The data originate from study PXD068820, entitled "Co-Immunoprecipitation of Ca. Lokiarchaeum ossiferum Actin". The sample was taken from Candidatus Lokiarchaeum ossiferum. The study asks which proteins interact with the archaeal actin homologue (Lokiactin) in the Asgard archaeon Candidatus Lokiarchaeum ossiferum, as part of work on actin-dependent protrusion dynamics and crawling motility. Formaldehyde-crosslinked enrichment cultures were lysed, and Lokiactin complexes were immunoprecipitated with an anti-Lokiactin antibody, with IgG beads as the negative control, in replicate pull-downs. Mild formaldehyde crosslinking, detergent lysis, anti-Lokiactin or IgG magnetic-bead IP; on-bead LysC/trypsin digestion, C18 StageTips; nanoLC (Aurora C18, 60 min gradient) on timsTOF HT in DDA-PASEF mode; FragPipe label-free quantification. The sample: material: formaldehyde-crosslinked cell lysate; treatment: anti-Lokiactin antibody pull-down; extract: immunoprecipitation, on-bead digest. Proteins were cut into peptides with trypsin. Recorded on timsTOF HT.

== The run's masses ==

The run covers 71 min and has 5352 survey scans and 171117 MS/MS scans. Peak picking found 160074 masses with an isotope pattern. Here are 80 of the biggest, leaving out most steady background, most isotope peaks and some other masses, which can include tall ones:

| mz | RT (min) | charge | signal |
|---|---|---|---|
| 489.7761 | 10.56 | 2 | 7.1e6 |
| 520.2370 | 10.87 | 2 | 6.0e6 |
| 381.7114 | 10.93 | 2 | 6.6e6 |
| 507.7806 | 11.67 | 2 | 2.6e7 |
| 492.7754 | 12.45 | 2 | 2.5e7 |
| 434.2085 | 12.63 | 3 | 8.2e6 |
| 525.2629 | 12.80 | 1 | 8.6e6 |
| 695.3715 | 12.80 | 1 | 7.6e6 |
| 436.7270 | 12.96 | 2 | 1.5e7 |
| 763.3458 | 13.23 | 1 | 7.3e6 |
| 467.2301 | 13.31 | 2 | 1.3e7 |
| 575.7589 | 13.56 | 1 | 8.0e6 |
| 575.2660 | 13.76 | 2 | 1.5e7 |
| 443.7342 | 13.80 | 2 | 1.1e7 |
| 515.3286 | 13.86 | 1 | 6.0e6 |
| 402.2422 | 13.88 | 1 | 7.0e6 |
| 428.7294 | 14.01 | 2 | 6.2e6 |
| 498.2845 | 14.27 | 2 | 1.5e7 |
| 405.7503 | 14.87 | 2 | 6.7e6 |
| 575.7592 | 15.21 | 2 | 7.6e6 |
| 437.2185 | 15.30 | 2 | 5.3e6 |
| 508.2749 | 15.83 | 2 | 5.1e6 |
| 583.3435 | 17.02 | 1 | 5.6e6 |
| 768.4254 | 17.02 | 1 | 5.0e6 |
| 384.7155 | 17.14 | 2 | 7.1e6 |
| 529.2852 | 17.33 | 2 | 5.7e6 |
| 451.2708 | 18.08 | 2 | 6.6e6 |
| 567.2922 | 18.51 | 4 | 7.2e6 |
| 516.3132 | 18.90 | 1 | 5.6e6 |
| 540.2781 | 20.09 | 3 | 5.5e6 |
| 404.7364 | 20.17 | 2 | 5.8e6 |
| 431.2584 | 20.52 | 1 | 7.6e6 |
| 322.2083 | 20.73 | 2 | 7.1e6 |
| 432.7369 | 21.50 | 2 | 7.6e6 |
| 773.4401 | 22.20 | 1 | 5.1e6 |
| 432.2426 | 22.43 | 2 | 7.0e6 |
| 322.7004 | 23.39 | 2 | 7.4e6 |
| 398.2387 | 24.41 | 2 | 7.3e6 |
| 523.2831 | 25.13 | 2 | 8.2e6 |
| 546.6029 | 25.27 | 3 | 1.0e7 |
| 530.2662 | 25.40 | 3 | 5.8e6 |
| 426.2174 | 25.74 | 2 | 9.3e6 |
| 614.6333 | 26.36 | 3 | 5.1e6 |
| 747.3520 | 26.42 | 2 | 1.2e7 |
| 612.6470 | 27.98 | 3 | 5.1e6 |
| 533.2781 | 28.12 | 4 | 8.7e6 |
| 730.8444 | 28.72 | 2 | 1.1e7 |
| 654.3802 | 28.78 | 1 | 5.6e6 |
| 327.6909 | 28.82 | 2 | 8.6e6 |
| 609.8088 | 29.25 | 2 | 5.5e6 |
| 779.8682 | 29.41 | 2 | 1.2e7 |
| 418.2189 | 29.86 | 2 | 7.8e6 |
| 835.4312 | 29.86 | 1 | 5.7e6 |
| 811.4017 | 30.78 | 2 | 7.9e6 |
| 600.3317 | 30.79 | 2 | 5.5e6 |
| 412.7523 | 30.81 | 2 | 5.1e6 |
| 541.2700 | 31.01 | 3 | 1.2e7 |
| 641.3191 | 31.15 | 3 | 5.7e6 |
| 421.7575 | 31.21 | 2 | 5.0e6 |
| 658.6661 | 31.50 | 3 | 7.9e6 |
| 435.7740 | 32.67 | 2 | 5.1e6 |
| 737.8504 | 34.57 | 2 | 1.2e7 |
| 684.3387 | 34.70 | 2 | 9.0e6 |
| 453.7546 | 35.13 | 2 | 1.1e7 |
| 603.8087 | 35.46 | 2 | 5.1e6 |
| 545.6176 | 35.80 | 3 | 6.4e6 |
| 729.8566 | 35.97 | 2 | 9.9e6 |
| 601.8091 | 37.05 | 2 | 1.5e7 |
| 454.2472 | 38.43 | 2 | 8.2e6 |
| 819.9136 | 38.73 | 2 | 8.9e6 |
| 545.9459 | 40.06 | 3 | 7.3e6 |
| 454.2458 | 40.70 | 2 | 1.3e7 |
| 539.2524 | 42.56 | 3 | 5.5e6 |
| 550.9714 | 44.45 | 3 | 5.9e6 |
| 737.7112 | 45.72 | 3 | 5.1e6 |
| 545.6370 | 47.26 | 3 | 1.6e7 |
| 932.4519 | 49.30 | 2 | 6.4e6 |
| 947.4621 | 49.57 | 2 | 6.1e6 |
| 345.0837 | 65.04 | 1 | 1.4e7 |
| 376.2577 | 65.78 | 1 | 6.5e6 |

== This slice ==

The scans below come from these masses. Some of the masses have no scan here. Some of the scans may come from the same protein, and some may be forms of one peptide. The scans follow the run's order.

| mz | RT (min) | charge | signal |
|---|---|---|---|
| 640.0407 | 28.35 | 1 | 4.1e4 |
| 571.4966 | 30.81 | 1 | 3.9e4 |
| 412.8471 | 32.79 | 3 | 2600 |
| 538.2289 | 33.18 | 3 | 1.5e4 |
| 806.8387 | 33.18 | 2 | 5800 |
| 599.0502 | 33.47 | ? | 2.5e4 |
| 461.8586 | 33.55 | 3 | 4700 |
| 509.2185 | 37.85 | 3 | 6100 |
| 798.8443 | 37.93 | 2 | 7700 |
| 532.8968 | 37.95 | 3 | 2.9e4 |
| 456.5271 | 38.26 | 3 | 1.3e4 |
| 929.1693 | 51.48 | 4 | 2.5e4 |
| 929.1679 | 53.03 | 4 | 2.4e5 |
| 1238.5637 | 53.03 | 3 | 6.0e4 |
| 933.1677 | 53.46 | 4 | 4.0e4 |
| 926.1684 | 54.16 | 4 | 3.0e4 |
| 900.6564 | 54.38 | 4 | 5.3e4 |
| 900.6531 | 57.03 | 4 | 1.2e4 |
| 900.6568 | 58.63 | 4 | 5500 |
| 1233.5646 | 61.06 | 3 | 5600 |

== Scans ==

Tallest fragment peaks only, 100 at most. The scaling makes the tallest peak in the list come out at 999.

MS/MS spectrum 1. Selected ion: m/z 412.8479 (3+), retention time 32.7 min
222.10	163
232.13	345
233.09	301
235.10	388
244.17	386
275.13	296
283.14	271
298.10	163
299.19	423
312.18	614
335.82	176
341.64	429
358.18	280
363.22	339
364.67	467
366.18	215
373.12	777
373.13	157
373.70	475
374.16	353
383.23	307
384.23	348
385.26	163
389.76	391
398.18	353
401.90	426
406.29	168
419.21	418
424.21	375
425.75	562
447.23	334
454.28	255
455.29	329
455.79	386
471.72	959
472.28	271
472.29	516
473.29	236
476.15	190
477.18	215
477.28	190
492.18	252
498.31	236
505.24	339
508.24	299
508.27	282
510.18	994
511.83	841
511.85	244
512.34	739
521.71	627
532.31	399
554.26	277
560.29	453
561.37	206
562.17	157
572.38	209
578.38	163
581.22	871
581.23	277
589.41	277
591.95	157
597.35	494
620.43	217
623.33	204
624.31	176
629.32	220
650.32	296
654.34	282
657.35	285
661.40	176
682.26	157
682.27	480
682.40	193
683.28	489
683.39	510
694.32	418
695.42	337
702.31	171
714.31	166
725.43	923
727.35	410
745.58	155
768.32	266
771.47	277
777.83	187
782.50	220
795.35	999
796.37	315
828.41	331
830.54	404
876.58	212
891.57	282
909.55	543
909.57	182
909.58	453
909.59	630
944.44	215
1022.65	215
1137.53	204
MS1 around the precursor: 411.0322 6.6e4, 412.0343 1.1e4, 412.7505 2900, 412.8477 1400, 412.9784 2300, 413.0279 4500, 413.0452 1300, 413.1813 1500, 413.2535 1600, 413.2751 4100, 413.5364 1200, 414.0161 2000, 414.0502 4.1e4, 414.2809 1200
Assignments: 373.13 (y3+), 510.18 (y4+), 581.22 (y5+), 682.27 (y6+), 341.64 (y6++), 795.35 (y7+), 398.18 (y7++), 471.72 (y8++), 727.35 (b6+), 492.18 (y4-H2O+)
Sequence: MYFLTAHHC(cam)G
How sure: high, 99%
From: Protease 1 (P15636, Achromobacter lyticus), a common contaminant

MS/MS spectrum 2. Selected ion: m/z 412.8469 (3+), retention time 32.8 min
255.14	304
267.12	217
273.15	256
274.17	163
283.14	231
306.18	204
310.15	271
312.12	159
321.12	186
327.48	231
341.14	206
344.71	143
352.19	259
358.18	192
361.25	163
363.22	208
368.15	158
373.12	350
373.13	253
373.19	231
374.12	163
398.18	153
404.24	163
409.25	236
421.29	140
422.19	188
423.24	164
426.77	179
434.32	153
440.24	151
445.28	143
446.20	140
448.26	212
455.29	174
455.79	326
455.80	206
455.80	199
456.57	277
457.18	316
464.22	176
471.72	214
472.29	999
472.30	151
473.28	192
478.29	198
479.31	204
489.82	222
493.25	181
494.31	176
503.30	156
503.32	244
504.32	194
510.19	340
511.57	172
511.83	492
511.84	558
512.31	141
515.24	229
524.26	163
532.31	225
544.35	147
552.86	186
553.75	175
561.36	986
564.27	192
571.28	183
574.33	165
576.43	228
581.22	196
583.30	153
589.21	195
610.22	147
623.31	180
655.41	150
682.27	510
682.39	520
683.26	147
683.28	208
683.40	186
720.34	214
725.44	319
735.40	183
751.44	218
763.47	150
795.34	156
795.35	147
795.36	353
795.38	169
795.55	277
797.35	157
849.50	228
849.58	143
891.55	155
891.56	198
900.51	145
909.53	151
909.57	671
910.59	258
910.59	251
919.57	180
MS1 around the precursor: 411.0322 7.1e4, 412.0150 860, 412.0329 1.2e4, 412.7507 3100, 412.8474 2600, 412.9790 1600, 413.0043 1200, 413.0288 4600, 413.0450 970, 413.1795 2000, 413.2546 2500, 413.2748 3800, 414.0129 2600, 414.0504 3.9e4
Same precursor as scan 1 and at about the same time. Recurring here: scan 1's y3+, y4+, y5+, y6+, y7+, y7++ and y8++.
Assignments: 373.13 (y3+), 510.19 (y4+), 581.22 (y5+), 682.27 (y6+), 795.36 (y7+), 398.18 (y7++), 471.72 (y8++), 267.12 (a2+)
Sequence: MYFLTAHHC(cam)G
How sure: fairly high, 90%
From: Protease 1 (P15636, Achromobacter lyticus), a common contaminant

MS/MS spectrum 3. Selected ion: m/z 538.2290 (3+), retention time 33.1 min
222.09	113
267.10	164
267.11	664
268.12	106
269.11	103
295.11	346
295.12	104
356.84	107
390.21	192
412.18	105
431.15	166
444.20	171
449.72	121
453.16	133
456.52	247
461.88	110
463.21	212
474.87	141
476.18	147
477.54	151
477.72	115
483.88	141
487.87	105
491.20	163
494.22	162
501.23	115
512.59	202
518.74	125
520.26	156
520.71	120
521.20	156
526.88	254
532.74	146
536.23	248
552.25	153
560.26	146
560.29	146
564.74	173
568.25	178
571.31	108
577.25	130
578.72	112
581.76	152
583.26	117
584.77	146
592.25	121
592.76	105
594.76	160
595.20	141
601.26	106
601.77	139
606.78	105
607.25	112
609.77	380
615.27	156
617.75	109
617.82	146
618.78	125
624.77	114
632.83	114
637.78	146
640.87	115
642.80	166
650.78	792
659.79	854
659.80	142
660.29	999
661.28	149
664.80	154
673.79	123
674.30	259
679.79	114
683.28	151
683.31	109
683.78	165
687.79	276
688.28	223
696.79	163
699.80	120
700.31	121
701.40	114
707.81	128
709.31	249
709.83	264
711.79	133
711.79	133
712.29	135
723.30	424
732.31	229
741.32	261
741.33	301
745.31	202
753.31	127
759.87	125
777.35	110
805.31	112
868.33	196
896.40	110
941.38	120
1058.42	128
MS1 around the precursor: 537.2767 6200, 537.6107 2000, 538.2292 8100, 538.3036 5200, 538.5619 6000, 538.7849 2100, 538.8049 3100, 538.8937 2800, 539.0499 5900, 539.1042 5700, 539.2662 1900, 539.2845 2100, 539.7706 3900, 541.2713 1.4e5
Assignments: 1058.42 (y10+), 659.79 (y12++), 741.32 (y13++), 295.11 (b2+), 501.23 (b8++), 609.77 (b10++), 683.28 (b11++), 711.79 (b12++), 868.33 (y8-H2O+), 520.71 (y10-H2O++), 577.25 (y11-H2O++), 650.78 (y12-H2O++), 732.31 (y13-H2O++), 753.31 (b13-H2O++), 660.29 (y12++ 13C), 683.78 (b11++ 13C), 712.29 (b12++ 13C)
Sequence: MYFLTAHHC(cam)GM(ox)GTA
How sure: fairly high, 95%
From: Protease 1 (P15636, Achromobacter lyticus), a common contaminant

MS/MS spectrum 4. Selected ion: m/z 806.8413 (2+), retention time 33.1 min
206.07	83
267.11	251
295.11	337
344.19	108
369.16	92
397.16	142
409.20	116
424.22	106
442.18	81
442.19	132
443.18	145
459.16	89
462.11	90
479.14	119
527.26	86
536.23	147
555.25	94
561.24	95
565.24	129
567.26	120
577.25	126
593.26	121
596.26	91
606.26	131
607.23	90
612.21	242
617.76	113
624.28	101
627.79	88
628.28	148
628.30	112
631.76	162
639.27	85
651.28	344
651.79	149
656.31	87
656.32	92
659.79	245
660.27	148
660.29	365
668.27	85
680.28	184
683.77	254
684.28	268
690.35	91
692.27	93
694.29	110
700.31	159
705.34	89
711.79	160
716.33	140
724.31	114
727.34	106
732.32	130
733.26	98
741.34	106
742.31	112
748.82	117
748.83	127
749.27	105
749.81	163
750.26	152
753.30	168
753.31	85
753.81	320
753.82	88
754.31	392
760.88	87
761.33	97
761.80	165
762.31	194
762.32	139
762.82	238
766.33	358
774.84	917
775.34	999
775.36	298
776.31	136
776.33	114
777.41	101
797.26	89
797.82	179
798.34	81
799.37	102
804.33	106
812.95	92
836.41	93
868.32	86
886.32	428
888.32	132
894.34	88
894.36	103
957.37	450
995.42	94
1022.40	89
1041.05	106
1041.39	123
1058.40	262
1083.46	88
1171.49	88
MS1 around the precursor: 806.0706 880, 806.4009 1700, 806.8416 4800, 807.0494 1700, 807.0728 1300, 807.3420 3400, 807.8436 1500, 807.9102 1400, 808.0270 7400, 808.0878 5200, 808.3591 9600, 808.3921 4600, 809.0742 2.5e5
The same neutral mass as scan 3, in a different charge state and at about the same time. Shared peaks include scan 3's b2+, b12++, y10+ and y12++.
Assignments: 612.21 (y6+), 749.27 (y7+), 886.32 (y8+), 957.37 (y9+), 1058.40 (y10+), 1171.49 (y11+), 659.79 (y12++), 295.11 (b2+), 442.18 (b3+), 555.25 (b4+), 656.31 (b5+), 727.34 (b6+), 711.79 (b12++), 762.32 (b13++), 868.32 (y8-H2O+), 577.25 (y11-H2O++), 732.32 (y13-H2O++), 753.31 (b13-H2O++), 267.11 (a2+), 774.84 (precursor-CH4SO++), 797.82 (precursor-H2O++), 798.34 (precursor-NH3++), 660.29 (y12++ 13C), 762.82 (b13++ 13C), 775.34 (precursor-CH4SO++ 13C)
Sequence: MYFLTAHHC(cam)GM(ox)GTA
How sure: fairly high, 90%
Other possibilities: MYFLTAHH(ox)C(cam)GMGTA - very low, 10%
These differ only in where the modification sits.
From: Protease 1 (P15636, Achromobacter lyticus), a common contaminant

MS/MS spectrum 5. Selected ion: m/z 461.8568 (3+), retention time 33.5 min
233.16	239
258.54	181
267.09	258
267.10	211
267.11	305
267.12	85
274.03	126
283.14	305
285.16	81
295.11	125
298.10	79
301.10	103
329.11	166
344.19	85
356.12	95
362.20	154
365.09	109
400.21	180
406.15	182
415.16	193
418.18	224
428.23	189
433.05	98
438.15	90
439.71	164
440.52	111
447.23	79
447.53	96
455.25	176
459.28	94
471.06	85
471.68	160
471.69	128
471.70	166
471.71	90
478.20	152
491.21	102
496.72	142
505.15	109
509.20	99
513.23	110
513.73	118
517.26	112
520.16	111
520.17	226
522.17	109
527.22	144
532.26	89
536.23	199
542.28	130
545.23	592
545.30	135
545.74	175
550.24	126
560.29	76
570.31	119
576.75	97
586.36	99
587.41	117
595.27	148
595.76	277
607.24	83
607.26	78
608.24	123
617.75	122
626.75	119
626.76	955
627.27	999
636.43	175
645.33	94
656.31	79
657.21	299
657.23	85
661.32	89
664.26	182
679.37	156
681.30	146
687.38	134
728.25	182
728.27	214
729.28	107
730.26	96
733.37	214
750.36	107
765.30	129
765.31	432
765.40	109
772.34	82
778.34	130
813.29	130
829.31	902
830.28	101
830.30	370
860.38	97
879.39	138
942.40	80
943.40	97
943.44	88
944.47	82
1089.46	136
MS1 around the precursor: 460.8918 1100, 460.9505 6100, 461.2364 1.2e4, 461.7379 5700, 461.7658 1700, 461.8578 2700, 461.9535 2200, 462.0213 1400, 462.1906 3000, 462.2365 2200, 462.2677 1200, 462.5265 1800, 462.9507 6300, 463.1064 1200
Relative to scan 3, the neutral mass is about 229.12 Da lighter. Shared peaks include that scan's b2+. Shifted by that mass, divided by the ion's charge: scan 3's y10+ to 829.31 (y7+ here), y12++ to 545.23 (y9++ here), y13++ to 626.76 (y10++ here).
Assignments: 520.17 (y4+), 657.23 (y5+), 329.11 (y5++), 728.27 (y6+), 829.31 (y7+), 415.16 (y7++), 942.40 (y8+), 471.70 (y8++), 1089.46 (y9+), 545.23 (y9++), 626.76 (y10++), 418.18 (y10+++), 295.11 (b2+), 656.31 (b5+), 765.31 (y7-CH4SO+), 406.15 (y7-H2O++), 536.23 (y9-H2O++), 617.75 (y10-H2O++), 267.11 (a2+), 627.27 (y10++ 13C)
Sequence: MYFLTAHHC(cam)GM(ox)
How sure: medium, 65%
Other possibilities: MYFLTAHH(ox)C(cam)GM - very low, 30%
These differ only in where the modification sits.
From: Protease 1 (P15636, Achromobacter lyticus), a common contaminant

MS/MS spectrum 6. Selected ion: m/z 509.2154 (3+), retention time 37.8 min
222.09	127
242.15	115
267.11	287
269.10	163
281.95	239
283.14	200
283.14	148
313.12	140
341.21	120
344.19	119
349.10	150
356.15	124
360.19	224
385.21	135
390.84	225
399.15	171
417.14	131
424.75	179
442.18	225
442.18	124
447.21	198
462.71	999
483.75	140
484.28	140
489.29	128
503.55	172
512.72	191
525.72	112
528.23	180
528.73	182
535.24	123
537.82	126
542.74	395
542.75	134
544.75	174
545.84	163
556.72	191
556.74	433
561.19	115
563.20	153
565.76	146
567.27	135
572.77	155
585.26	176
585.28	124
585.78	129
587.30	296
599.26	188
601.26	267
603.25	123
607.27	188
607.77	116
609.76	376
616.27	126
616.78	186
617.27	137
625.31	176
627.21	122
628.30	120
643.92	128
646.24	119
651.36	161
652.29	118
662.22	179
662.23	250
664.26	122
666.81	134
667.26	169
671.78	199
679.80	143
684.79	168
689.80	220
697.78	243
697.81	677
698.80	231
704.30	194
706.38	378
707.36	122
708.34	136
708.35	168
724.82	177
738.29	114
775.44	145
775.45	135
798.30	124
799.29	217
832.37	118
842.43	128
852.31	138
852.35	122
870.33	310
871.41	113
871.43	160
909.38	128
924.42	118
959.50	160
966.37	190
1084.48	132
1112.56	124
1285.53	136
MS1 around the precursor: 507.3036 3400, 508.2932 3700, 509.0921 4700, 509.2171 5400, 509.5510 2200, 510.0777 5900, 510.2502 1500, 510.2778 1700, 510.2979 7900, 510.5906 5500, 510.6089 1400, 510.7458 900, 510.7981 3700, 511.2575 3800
Relative to scan 1, the neutral mass is about 289.10 Da heavier. Moved by the same mass, divided by the ion's charge: scan 1's y3+ to 662.23 (y6+ here), y4+ to 799.29 (y7+ here), y5+ to 870.33 (y8+ here), y7+ to 1084.48 (y10+ here), y7++ to 542.74 (y10++ here).
Assignments: 662.23 (y6+), 799.29 (y7+), 870.33 (y8+), 1084.48 (y10+), 542.74 (y10++), 616.27 (y11++), 697.81 (y12++), 442.18 (b3+), 609.76 (b10++), 852.31 (y8-H2O+), 607.27 (y11-H2O++), 267.11 (a2+), 503.55 (precursor-NH3+++), 616.78 (y11++ 13C)
Sequence: MYFLTAHHC(cam)GMGT
How sure: high, 99%
From: Protease 1 (P15636, Achromobacter lyticus), a common contaminant

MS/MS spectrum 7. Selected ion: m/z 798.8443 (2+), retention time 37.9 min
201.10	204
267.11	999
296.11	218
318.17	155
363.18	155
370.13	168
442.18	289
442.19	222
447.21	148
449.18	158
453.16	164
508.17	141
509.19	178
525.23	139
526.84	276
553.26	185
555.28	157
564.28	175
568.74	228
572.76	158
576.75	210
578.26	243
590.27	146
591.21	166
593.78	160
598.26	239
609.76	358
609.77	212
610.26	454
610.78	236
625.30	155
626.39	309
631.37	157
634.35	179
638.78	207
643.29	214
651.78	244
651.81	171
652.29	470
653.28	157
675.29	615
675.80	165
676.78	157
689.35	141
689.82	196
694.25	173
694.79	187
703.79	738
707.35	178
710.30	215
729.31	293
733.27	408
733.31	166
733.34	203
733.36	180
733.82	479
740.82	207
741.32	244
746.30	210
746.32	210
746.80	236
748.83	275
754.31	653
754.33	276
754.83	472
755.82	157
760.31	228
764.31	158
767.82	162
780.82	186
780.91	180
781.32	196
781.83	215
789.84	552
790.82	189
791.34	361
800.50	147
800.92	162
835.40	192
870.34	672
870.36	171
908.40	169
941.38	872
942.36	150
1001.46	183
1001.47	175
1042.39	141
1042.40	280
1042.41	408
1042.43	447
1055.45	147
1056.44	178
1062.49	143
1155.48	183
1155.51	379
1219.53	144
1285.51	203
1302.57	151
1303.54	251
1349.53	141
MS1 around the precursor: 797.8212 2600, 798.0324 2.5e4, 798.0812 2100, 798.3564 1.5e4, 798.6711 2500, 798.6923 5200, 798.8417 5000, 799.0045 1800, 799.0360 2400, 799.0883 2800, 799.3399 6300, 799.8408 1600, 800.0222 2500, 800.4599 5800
Compared with scan 3, the neutral mass is about 15.99 Da lighter. Shared peaks include that scan's b10++. Shifted by that mass, divided by the ion's charge: scan 3's b11++ to 675.29, b12++ to 703.79, y10+ to 1042.41, y12++ to 651.78, y13++ to 733.31.
Assignments: 733.27 (y7+), 870.34 (y8+), 941.38 (y9+), 1042.41 (y10+), 1155.51 (y11+), 578.26 (y11++), 1302.57 (y12+), 651.78 (y12++), 733.31 (y13++), 442.18 (b3+), 1001.46 (b8+), 609.77 (b10++), 675.29 (b11++), 703.79 (b12++), 754.31 (b13++), 694.79 (b12-H2O++), 267.11 (a2+), 789.84 (precursor-H2O++), 447.21 (internal TAHH)
Sequence: MYFLTAHHC(cam)GMGTA
How sure: high, 99%
From: Protease 1 (P15636, Achromobacter lyticus), a common contaminant

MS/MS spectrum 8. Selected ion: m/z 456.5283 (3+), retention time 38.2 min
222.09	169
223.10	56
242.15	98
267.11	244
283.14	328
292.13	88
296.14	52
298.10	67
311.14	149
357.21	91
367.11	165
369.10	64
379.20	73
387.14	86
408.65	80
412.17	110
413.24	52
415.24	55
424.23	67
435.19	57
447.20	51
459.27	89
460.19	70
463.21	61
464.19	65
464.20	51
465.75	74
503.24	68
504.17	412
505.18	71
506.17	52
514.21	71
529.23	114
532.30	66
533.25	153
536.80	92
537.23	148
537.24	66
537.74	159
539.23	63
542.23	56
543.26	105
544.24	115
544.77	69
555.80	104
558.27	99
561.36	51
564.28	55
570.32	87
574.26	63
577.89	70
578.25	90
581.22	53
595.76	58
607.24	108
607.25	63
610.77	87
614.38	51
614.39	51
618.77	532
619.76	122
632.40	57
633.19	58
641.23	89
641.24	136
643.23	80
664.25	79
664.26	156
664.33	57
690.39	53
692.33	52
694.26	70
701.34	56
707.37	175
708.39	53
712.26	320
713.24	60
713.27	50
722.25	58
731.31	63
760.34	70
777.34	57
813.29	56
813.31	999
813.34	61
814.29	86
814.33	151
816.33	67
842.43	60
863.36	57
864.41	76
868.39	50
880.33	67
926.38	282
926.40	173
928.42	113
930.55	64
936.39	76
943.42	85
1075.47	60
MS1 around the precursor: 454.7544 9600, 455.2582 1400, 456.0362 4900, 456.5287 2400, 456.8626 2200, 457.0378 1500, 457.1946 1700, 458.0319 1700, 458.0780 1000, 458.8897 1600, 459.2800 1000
Against scan 1, this peptide measures about 131.04 Da heavier. Moved by the same mass: scan 1's y3+ to 504.17 (y4+ here), y4+ to 641.23 (y5+ here), y5+ to 712.26 (y6+ here), y6+ to 813.31 (y7+ here), y7+ to 926.40 (y8+ here).
Assignments: 367.11 (y3+), 504.17 (y4+), 641.23 (y5+), 712.26 (y6+), 813.31 (y7+), 926.40 (y8+), 537.24 (y9++), 618.77 (y10++), 864.41 (b7+), 267.11 (a2+)
Sequence: MYFLTAHHC(cam)GM
How sure: high, 99%
From: Protease 1 (P15636, Achromobacter lyticus), a common contaminant

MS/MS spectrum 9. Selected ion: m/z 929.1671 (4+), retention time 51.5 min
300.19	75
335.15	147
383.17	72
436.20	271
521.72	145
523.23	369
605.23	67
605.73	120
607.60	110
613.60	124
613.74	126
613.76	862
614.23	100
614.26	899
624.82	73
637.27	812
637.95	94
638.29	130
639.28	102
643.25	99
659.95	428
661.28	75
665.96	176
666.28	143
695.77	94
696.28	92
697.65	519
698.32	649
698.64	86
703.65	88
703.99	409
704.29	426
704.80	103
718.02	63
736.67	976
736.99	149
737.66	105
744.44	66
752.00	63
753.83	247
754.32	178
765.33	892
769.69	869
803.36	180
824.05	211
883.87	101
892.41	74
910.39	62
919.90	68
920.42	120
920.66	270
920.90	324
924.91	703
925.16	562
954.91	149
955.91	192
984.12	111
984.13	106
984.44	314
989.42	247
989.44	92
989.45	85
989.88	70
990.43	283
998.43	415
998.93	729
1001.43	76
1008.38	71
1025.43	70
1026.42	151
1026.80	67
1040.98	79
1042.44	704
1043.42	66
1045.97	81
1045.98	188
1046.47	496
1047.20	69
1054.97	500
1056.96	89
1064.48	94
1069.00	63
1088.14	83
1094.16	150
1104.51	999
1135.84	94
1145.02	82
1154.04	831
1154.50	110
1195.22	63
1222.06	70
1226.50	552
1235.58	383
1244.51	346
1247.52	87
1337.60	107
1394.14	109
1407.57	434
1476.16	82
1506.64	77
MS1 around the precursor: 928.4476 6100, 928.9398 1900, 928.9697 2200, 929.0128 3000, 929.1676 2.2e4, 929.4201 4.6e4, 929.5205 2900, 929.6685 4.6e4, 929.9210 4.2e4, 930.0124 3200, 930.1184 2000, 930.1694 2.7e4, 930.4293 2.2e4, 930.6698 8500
Assignments: 335.15 (y2+), 436.20 (y3+), 523.23 (y4+), 637.27 (y5+), 765.33 (y6+), 383.17 (y6++), 1042.44 (y8+), 521.72 (y8++), 1244.51 (y9+), 1407.57 (y10+), 704.29 (y10++), 1506.64 (y11+), 753.83 (y11++), 803.36 (y12++), 754.32 (b13++), 883.87 (b16++), 954.91 (b18++), 998.43 (b19++), 665.96 (b19+++), 1054.97 (b20++), 703.65 (b20+++), 1104.51 (b21++), 736.67 (b21+++), 1154.04 (b22++), 769.69 (b22+++), 1235.58 (b23++), 824.05 (b23+++), 1064.48 (b28+++), 910.39 (y7-H2O+), 1025.43 (y8-NH3+), 1226.50 (y9-H2O+), 613.76 (y9-H2O++), 695.77 (y10-NH3++), 666.28 (b11-H2O++), 989.42 (b19-H2O++), 1045.97 (b20-H2O++), 1145.02 (b22-H2O++), 924.91 (precursor-NH3++++), 300.19 (internal SIV), 643.25 (internal YW(ox)NY), 614.26 (y9-H2O++ 13C), 925.16 (precursor-NH3++++ 13C), 998.93 (b19++ 13C)
Sequence: MYFLTAHHC(cam)GMGTASTAASIVVYW(ox)NYQNSTC(cam)R
How sure: low, 40%
From: Protease 1 (P15636, Achromobacter lyticus), a common contaminant, if the peptide is right

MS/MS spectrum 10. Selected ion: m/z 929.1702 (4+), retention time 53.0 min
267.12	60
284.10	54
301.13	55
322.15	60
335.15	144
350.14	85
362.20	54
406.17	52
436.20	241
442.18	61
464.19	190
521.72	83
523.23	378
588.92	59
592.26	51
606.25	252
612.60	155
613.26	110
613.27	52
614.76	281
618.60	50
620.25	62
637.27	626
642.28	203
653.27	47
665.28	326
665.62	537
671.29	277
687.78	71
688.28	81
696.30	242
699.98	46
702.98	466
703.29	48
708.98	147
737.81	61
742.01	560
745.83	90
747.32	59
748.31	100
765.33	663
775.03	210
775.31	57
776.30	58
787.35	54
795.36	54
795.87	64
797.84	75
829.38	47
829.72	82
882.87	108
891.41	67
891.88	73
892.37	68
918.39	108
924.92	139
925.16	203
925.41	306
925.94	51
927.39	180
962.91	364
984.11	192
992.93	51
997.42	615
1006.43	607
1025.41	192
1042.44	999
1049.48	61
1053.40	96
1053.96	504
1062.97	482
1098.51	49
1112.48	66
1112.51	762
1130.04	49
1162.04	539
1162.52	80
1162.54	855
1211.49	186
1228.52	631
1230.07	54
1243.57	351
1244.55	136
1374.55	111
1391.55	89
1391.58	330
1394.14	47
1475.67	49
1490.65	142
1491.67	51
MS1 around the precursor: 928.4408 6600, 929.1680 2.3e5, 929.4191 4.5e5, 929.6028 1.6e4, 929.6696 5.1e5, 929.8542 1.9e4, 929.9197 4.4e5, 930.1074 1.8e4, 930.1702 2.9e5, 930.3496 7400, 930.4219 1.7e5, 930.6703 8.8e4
Assignments: 335.15 (y2+), 436.20 (y3+), 523.23 (y4+), 637.27 (y5+), 765.33 (y6+), 1042.44 (y8+), 521.72 (y8++), 1228.52 (y9+), 614.76 (y9++), 1391.58 (y10+), 696.30 (y10++), 1490.65 (y11+), 745.83 (y11++), 795.36 (y12++), 442.18 (b3+), 797.84 (b14++), 891.88 (b16++), 927.39 (b17++), 618.60 (b17+++), 962.91 (b18++), 642.28 (b18+++), 1006.43 (b19++), 671.29 (b19+++), 1062.97 (b20++), 708.98 (b20+++), 1112.51 (b21++), 742.01 (b21+++), 1162.04 (b22++), 775.03 (b22+++), 1243.57 (b23++), 829.38 (b23+++), 891.41 (b24+++), 620.25 (y5-NH3+), 747.32 (y6-H2O+), 748.31 (y6-NH3+), 1025.41 (y8-NH3+), 1211.49 (y9-NH3+), 606.25 (y9-NH3++), 1374.55 (y10-NH3+), 687.78 (y10-NH3++), 882.87 (b16-H2O++), 918.39 (b17-H2O++), 997.42 (b19-H2O++), 1053.96 (b20-H2O++), 267.12 (a2+), 924.92 (precursor-NH3++++), 301.13 (internal WN), 362.20 (internal FLT), 406.17 (internal NYQ), 464.19 (internal YWN), 592.26 (internal WNYQ), 688.28 (y10-NH3++ 13C), 795.87 (y12++ 13C), 829.72 (b23+++ 13C), 925.16 (precursor-NH3++++ 13C), 925.41 (precursor-NH3++++ 13C2), 1162.54 (b22++ 13C)
Sequence: MYFLTAHHC(cam)GM(ox)GTASTAASIVVYWNYQNSTC(cam)R
How sure: fairly high, 95%
From: Protease 1 (P15636, Achromobacter lyticus), a common contaminant

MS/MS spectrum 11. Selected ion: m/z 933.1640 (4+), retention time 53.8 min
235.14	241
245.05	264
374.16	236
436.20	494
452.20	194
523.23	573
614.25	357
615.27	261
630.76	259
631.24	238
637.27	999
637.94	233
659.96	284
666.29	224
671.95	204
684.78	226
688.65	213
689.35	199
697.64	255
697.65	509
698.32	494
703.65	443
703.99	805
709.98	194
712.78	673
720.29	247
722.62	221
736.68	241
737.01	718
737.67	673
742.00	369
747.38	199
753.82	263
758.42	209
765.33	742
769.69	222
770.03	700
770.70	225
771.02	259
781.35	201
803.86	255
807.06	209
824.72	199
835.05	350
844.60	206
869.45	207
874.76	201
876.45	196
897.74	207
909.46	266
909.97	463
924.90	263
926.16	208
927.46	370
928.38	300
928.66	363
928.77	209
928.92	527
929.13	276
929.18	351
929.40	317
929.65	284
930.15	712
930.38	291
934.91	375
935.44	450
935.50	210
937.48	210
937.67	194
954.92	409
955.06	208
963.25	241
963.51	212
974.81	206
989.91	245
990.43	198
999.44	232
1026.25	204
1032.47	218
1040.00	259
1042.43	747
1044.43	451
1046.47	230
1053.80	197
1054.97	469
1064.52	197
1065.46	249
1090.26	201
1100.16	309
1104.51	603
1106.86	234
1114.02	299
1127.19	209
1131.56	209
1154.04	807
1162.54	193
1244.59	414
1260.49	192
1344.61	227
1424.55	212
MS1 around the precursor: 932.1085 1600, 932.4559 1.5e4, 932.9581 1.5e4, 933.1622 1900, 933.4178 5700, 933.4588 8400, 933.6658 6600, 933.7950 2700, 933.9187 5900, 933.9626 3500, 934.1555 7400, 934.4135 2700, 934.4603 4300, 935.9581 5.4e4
Assignments: 436.20 (y3+), 523.23 (y4+), 637.27 (y5+), 765.33 (y6+), 928.38 (y7+), 1042.43 (y8+), 1260.49 (y9+), 630.76 (y9++), 1162.54 (y20++), 954.92 (b18++), 1054.97 (b20++), 703.65 (b20+++), 1104.51 (b21++), 736.68 (b21+++), 1154.04 (b22++), 769.69 (b22+++), 1344.61 (b24++), 374.16 (y6-H2O++), 666.29 (b11-H2O++), 928.66 (precursor-H2O++++), 928.92 (precursor-NH3++++), 703.99 (b20+++ 13C)
Sequence: MYFLTAHHC(cam)GMGTASTAASIVVYW(diox)NYQNSTC(cam)R
How sure: low, 40%
From: Protease 1 (P15636, Achromobacter lyticus), a common contaminant, if the peptide is right

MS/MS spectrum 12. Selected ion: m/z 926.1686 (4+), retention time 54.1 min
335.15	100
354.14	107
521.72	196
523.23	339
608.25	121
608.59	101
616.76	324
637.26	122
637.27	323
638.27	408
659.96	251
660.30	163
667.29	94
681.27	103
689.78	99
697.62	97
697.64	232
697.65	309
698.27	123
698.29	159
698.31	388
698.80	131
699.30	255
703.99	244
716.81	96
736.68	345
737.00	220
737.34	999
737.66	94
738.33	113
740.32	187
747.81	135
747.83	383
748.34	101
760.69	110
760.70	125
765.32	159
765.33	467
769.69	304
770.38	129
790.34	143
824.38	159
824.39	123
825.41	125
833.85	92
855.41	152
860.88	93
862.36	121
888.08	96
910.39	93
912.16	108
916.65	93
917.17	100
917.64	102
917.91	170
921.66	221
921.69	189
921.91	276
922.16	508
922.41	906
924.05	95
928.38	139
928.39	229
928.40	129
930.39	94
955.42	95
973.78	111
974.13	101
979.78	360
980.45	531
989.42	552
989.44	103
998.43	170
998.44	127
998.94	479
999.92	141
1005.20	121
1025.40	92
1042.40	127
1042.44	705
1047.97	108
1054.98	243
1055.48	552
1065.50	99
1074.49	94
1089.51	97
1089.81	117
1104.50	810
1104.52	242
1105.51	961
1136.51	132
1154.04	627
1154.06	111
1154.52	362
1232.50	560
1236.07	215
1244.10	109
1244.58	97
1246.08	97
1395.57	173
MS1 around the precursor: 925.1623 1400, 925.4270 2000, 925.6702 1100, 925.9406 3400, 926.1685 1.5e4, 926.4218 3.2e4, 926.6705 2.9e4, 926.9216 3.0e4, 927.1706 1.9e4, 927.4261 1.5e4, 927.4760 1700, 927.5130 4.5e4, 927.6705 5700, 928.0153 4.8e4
Assignments: 335.15 (y2+), 523.23 (y4+), 637.27 (y5+), 765.33 (y6+), 928.39 (y7+), 1042.44 (y8+), 521.72 (y8++), 1232.50 (y9+), 616.76 (y9++), 1395.57 (y10+), 698.29 (y10++), 747.83 (y11++), 1136.51 (y30+++), 998.43 (b19++), 1054.98 (b20++), 1104.50 (b21++), 736.68 (b21+++), 1154.04 (b22++), 769.69 (b22+++), 979.78 (b26+++), 910.39 (y7-H2O+), 1025.40 (y8-NH3+), 608.25 (y9-NH3++), 689.78 (y10-NH3++), 1089.51 (y19-NH3++), 989.42 (b19-H2O++), 921.66 (precursor-H2O++++), 921.91 (precursor-NH3++++), 922.16 (precursor-NH3++++ 13C), 922.41 (precursor-NH3++++ 13C2), 1055.48 (b20++ 13C)
Sequence: MYFLTAHHC(cam)GMGTASTAASIVVYW(kyn)NYQNSTC(cam)R
How sure: low, 40%
From: Protease 1 (P15636, Achromobacter lyticus), a common contaminant, if the peptide is right

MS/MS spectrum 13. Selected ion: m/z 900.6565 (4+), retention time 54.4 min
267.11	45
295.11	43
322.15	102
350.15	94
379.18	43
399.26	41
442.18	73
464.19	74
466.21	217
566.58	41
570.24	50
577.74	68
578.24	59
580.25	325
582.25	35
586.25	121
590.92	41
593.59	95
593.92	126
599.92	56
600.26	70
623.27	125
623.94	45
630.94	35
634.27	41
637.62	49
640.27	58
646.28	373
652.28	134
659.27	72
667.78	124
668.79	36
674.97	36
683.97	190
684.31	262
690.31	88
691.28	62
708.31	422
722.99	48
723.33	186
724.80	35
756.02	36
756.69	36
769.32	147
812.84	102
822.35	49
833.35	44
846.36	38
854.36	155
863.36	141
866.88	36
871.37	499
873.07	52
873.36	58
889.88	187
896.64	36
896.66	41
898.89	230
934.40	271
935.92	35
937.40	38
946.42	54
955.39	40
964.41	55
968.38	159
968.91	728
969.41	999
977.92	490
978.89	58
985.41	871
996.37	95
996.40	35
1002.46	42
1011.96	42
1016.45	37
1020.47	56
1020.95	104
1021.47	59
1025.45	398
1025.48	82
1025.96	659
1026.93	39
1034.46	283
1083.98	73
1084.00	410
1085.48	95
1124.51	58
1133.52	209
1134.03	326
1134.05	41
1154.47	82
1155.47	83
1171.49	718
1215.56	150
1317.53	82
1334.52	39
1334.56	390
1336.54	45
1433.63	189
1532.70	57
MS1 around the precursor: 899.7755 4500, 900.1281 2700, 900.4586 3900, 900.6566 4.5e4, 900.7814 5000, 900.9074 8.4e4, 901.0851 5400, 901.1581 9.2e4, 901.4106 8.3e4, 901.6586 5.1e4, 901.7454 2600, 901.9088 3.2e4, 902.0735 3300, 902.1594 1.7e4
Assignments: 379.18 (y3+), 466.21 (y4+), 580.25 (y5+), 708.31 (y6+), 871.37 (y7+), 985.41 (y8+), 1171.49 (y9+), 586.25 (y9++), 1334.56 (y10+), 667.78 (y10++), 1433.63 (y11+), 1532.70 (y12+), 295.11 (b2+), 442.18 (b3+), 769.32 (b14++), 812.84 (b15++), 863.36 (b16++), 898.89 (b17++), 934.40 (b18++), 623.27 (b18+++), 977.92 (b19++), 652.28 (b19+++), 1034.46 (b20++), 1084.00 (b21++), 722.99 (b21+++), 1133.52 (b22++), 756.02 (b22+++), 691.28 (y6-NH3+), 968.38 (y8-NH3+), 1154.47 (y9-NH3+), 577.74 (y9-NH3++), 1317.53 (y10-NH3+), 659.27 (y10-NH3++), 724.80 (b13-H2O++), 889.88 (b17-H2O++), 968.91 (b19-H2O++), 1025.45 (b20-H2O++), 1124.51 (b22-H2O++), 267.11 (a2+), 322.15 (internal YW-CO), 350.15 (internal YW), 399.26 (internal SIVV), 464.19 (internal YWN), 969.41 (b19-H2O++ 13C), 1025.96 (b20-H2O++ 13C), 1134.03 (b22++ 13C), 1155.47 (y9-NH3+ 13C)
Sequence: MYFLTAHHCGM(ox)GTASTAASIVVYWNYQNSTCR
How sure: fairly high, 85%
Other possibilities: MYFLTAH(ox)HCGMGTASTAASIVVYWNYQNSTCR - very low, 5%; MYFLTAHH(ox)CGMGTASTAASIVVYWNYQNSTCR - very low, 5%
These differ only in where the modification sits.
From: Protease 1 (P15636, Achromobacter lyticus), a common contaminant

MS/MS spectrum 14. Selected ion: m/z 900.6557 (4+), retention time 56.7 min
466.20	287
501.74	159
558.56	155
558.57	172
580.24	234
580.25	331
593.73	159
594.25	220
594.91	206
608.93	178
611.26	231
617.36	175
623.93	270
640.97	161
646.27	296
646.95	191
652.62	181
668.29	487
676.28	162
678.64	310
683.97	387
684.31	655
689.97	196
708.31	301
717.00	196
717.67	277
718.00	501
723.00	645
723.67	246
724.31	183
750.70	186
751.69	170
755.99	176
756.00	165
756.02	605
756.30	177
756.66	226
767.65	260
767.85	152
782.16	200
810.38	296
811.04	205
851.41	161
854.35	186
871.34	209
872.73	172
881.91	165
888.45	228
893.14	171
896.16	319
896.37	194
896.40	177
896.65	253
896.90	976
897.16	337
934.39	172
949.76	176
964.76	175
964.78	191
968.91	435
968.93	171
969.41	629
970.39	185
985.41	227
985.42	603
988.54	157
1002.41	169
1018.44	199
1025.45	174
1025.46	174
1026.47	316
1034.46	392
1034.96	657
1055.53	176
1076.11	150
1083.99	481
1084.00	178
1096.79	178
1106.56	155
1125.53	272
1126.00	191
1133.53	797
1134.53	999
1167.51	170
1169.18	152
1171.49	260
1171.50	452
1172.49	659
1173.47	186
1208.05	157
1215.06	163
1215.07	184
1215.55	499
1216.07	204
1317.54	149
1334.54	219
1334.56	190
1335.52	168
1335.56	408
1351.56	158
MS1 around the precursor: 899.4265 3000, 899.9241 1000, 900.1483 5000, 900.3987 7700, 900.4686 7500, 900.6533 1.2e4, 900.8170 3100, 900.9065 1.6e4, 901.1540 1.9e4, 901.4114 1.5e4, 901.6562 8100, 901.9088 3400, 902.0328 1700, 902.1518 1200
Same precursor as scan 13, but 2 min later. Recurring here: that scan's b22++, b22+++, y4+, y5+, y6+, y8+, y9+ and y10+.
Assignments: 466.20 (y4+), 580.25 (y5+), 708.31 (y6+), 985.42 (y8+), 1171.50 (y9+), 1334.56 (y10+), 934.39 (b18++), 1034.46 (b20++), 689.97 (b20+++), 1083.99 (b21++), 723.00 (b21+++), 1133.53 (b22++), 756.02 (b22+++), 1215.06 (b23++), 810.38 (b23+++), 964.76 (b26+++), 854.35 (y7-NH3+), 1317.54 (y10-NH3+), 968.91 (b19-H2O++), 1025.45 (b20-H2O++), 896.16 (precursor-H2O++++), 896.40 (precursor-NH3++++), 896.65 (precursor-NH3++++ 13C), 896.90 (precursor-NH3++++ 13C2), 969.41 (b19-H2O++ 13C), 1034.96 (b20++ 13C)
Sequence: MYFLTAHHCGM(ox)GTASTAASIVVYWNYQNSTCR
How sure: medium, 65%
Other possibilities: M(ox)YFLTAHHCGMGTASTAASIVVYWNYQNSTCR - very low, 10%; MYFLTAH(ox)HCGMGTASTAASIVVYWNYQNSTCR - very low, 5%; MYFLTAHH(ox)CGMGTASTAASIVVYWNYQNSTCR - very low, 5%
These differ only in where the modification sits.
From: Protease 1 (P15636, Achromobacter lyticus), a common contaminant

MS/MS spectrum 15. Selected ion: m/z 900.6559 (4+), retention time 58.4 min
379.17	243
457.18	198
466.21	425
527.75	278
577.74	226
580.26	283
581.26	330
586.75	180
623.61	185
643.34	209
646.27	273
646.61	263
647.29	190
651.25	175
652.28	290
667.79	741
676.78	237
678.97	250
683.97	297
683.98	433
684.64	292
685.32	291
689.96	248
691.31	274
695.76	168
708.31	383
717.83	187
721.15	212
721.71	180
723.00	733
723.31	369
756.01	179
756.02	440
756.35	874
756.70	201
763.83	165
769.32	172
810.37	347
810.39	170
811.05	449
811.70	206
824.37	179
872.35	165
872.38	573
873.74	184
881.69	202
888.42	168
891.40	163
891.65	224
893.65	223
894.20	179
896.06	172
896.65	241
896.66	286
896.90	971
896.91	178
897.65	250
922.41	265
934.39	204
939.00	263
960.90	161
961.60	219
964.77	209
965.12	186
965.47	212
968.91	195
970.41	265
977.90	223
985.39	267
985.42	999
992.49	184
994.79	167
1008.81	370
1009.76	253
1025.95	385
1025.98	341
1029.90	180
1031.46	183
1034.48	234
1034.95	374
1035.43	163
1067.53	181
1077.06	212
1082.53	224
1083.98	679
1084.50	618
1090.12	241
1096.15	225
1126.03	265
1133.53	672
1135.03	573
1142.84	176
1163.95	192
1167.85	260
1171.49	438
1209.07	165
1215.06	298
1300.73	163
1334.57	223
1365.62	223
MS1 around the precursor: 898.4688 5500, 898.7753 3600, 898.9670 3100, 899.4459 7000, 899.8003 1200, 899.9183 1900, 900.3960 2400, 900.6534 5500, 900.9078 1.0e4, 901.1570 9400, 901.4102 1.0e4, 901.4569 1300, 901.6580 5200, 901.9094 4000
Same precursor as scan 13, but 4 min later. Recurring here: scan 13's y3+, y4+, y5+, y6+, y8+, y9+, y10+ and y10++.
Assignments: 379.17 (y3+), 466.21 (y4+), 580.26 (y5+), 708.31 (y6+), 985.42 (y8+), 1171.49 (y9+), 1334.57 (y10+), 667.79 (y10++), 581.26 (b10++), 769.32 (b14++), 934.39 (b18++), 977.90 (b19++), 652.28 (b19+++), 1034.48 (b20++), 689.96 (b20+++), 1083.98 (b21++), 723.00 (b21+++), 1133.53 (b22++), 756.02 (b22+++), 1215.06 (b23++), 810.37 (b23+++), 964.77 (b26+++), 577.74 (y9-NH3++), 968.91 (b19-H2O++), 756.35 (b22+++ 13C)
Sequence: MYFLTAHHCGM(ox)GTASTAASIVVYWNYQNSTCR
How sure: medium, 75%
Other possibilities: M(ox)YFLTAHHCGMGTASTAASIVVYWNYQNSTCR - very low, 5%
These differ only in where the modification sits.
From: Protease 1 (P15636, Achromobacter lyticus), a common contaminant

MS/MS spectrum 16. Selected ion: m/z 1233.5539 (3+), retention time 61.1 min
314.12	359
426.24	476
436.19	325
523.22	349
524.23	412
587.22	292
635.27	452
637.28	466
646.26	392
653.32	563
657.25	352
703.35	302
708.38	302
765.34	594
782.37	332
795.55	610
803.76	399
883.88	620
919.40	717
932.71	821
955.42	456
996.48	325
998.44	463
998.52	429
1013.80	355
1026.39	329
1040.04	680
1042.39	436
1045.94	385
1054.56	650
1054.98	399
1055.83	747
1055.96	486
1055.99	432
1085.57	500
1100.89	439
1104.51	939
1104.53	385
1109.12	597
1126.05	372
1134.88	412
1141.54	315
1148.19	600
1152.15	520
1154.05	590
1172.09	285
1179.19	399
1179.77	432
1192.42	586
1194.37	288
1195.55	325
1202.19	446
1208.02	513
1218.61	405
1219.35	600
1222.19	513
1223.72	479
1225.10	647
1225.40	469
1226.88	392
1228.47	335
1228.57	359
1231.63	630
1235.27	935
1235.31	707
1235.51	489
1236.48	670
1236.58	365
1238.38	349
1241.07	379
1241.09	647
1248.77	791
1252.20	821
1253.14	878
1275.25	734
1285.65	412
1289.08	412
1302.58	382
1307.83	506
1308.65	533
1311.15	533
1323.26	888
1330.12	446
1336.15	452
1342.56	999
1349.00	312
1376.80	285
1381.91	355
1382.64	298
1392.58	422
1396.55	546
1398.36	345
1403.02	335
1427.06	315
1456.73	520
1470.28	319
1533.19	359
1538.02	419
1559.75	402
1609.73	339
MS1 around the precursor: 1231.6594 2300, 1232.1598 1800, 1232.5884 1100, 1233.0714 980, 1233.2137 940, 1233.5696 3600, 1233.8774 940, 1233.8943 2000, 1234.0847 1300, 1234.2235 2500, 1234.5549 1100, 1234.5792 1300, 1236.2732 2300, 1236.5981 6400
Assignments: 436.19 (y3+), 523.22 (y4+), 637.28 (y5+), 765.34 (y6+), 1392.58 (y10+), 1241.07 (y22++), 883.88 (b16++), 919.40 (b17++), 998.44 (b19++), 1054.98 (b20++), 1104.51 (b21++), 1154.05 (b22++), 1026.39 (y8-NH3+)
Sequence: MYFLTAHHC(cam)GMGTASTAASIVVYWN(deam)YQNSTC(cam)R
How sure: very low, 30%
Other possibilities: MYFLTAHHC(cam)GMGTASTAASIVVYWNYQNSTC(cam)R as its M+1 isotope - very low, 30%; MYFLTAHHC(cam)GMGTASTAASIVVYWNYQ(deam)NSTC(cam)R - very low, 15%
From: Protease 1 (P15636, Achromobacter lyticus), a common contaminant, if the peptide is right

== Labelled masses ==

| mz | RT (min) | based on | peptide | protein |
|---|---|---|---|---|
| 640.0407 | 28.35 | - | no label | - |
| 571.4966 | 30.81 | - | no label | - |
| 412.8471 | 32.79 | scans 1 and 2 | MYFLTAHHC(cam)G | Protease 1 (P15636) of Achromobacter lyticus, a contaminant |
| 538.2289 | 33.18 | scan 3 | MYFLTAHHC(cam)GM(ox)GTA | Protease 1 (P15636) of Achromobacter lyticus, a contaminant |
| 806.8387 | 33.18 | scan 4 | MYFLTAHHC(cam)GM(ox)GTA (site uncertain) | Protease 1 (P15636) of Achromobacter lyticus, a contaminant |
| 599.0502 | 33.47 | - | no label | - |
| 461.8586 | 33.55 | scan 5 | MYFLTAHHC(cam)GM(ox) (site uncertain) | Protease 1 (P15636) of Achromobacter lyticus, a contaminant |
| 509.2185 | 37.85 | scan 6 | MYFLTAHHC(cam)GMGT | Protease 1 (P15636) of Achromobacter lyticus, a contaminant |
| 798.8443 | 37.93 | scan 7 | MYFLTAHHC(cam)GMGTA | Protease 1 (P15636) of Achromobacter lyticus, a contaminant |
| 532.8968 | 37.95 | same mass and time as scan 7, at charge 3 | MYFLTAHHC(cam)GMGTA | Protease 1 (P15636) of Achromobacter lyticus, a contaminant |
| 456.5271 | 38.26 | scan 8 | MYFLTAHHC(cam)GM | Protease 1 (P15636) of Achromobacter lyticus, a contaminant |
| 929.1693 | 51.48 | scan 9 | MYFLTAHHC(cam)GMGTASTAASIVVYW(ox)NYQNSTC(cam)R (only a guess) | Protease 1 (P15636) of Achromobacter lyticus, a contaminant, if the peptide is right |
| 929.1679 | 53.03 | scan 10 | MYFLTAHHC(cam)GM(ox)GTASTAASIVVYWNYQNSTC(cam)R | Protease 1 (P15636) of Achromobacter lyticus, a contaminant |
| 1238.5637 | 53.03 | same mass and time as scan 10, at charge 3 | MYFLTAHHC(cam)GM(ox)GTASTAASIVVYWNYQNSTC(cam)R | Protease 1 (P15636) of Achromobacter lyticus, a contaminant |
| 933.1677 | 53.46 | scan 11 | MYFLTAHHC(cam)GMGTASTAASIVVYW(diox)NYQNSTC(cam)R (only a guess) | Protease 1 (P15636) of Achromobacter lyticus, a contaminant, if the peptide is right |
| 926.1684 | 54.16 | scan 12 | MYFLTAHHC(cam)GMGTASTAASIVVYW(kyn)NYQNSTC(cam)R (only a guess) | Protease 1 (P15636) of Achromobacter lyticus, a contaminant, if the peptide is right |
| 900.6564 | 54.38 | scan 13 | MYFLTAHHCGM(ox)GTASTAASIVVYWNYQNSTCR (site uncertain) | Protease 1 (P15636) of Achromobacter lyticus, a contaminant |
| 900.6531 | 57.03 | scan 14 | MYFLTAHHCGM(ox)GTASTAASIVVYWNYQNSTCR (site uncertain) | Protease 1 (P15636) of Achromobacter lyticus, a contaminant |
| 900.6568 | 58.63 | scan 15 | MYFLTAHHCGM(ox)GTASTAASIVVYWNYQNSTCR (site uncertain) | Protease 1 (P15636) of Achromobacter lyticus, a contaminant |
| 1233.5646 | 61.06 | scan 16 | MYFLTAHHC(cam)GMGTASTAASIVVYWN(deam)YQNSTC(cam)R (only a guess) | Protease 1 (P15636) of Achromobacter lyticus, a contaminant, if the peptide is right |

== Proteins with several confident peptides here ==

- Scans 1, 2, 3, 4, 5, 6, 7, 8, 10, 13, 14 and 15: 5 peptides of Protease 1 (P15636, Achromobacter lyticus), a common contaminant. These scans cover residues 255-286 of its 653 residues. Scans 9, 11, 12 and 16 may belong here too.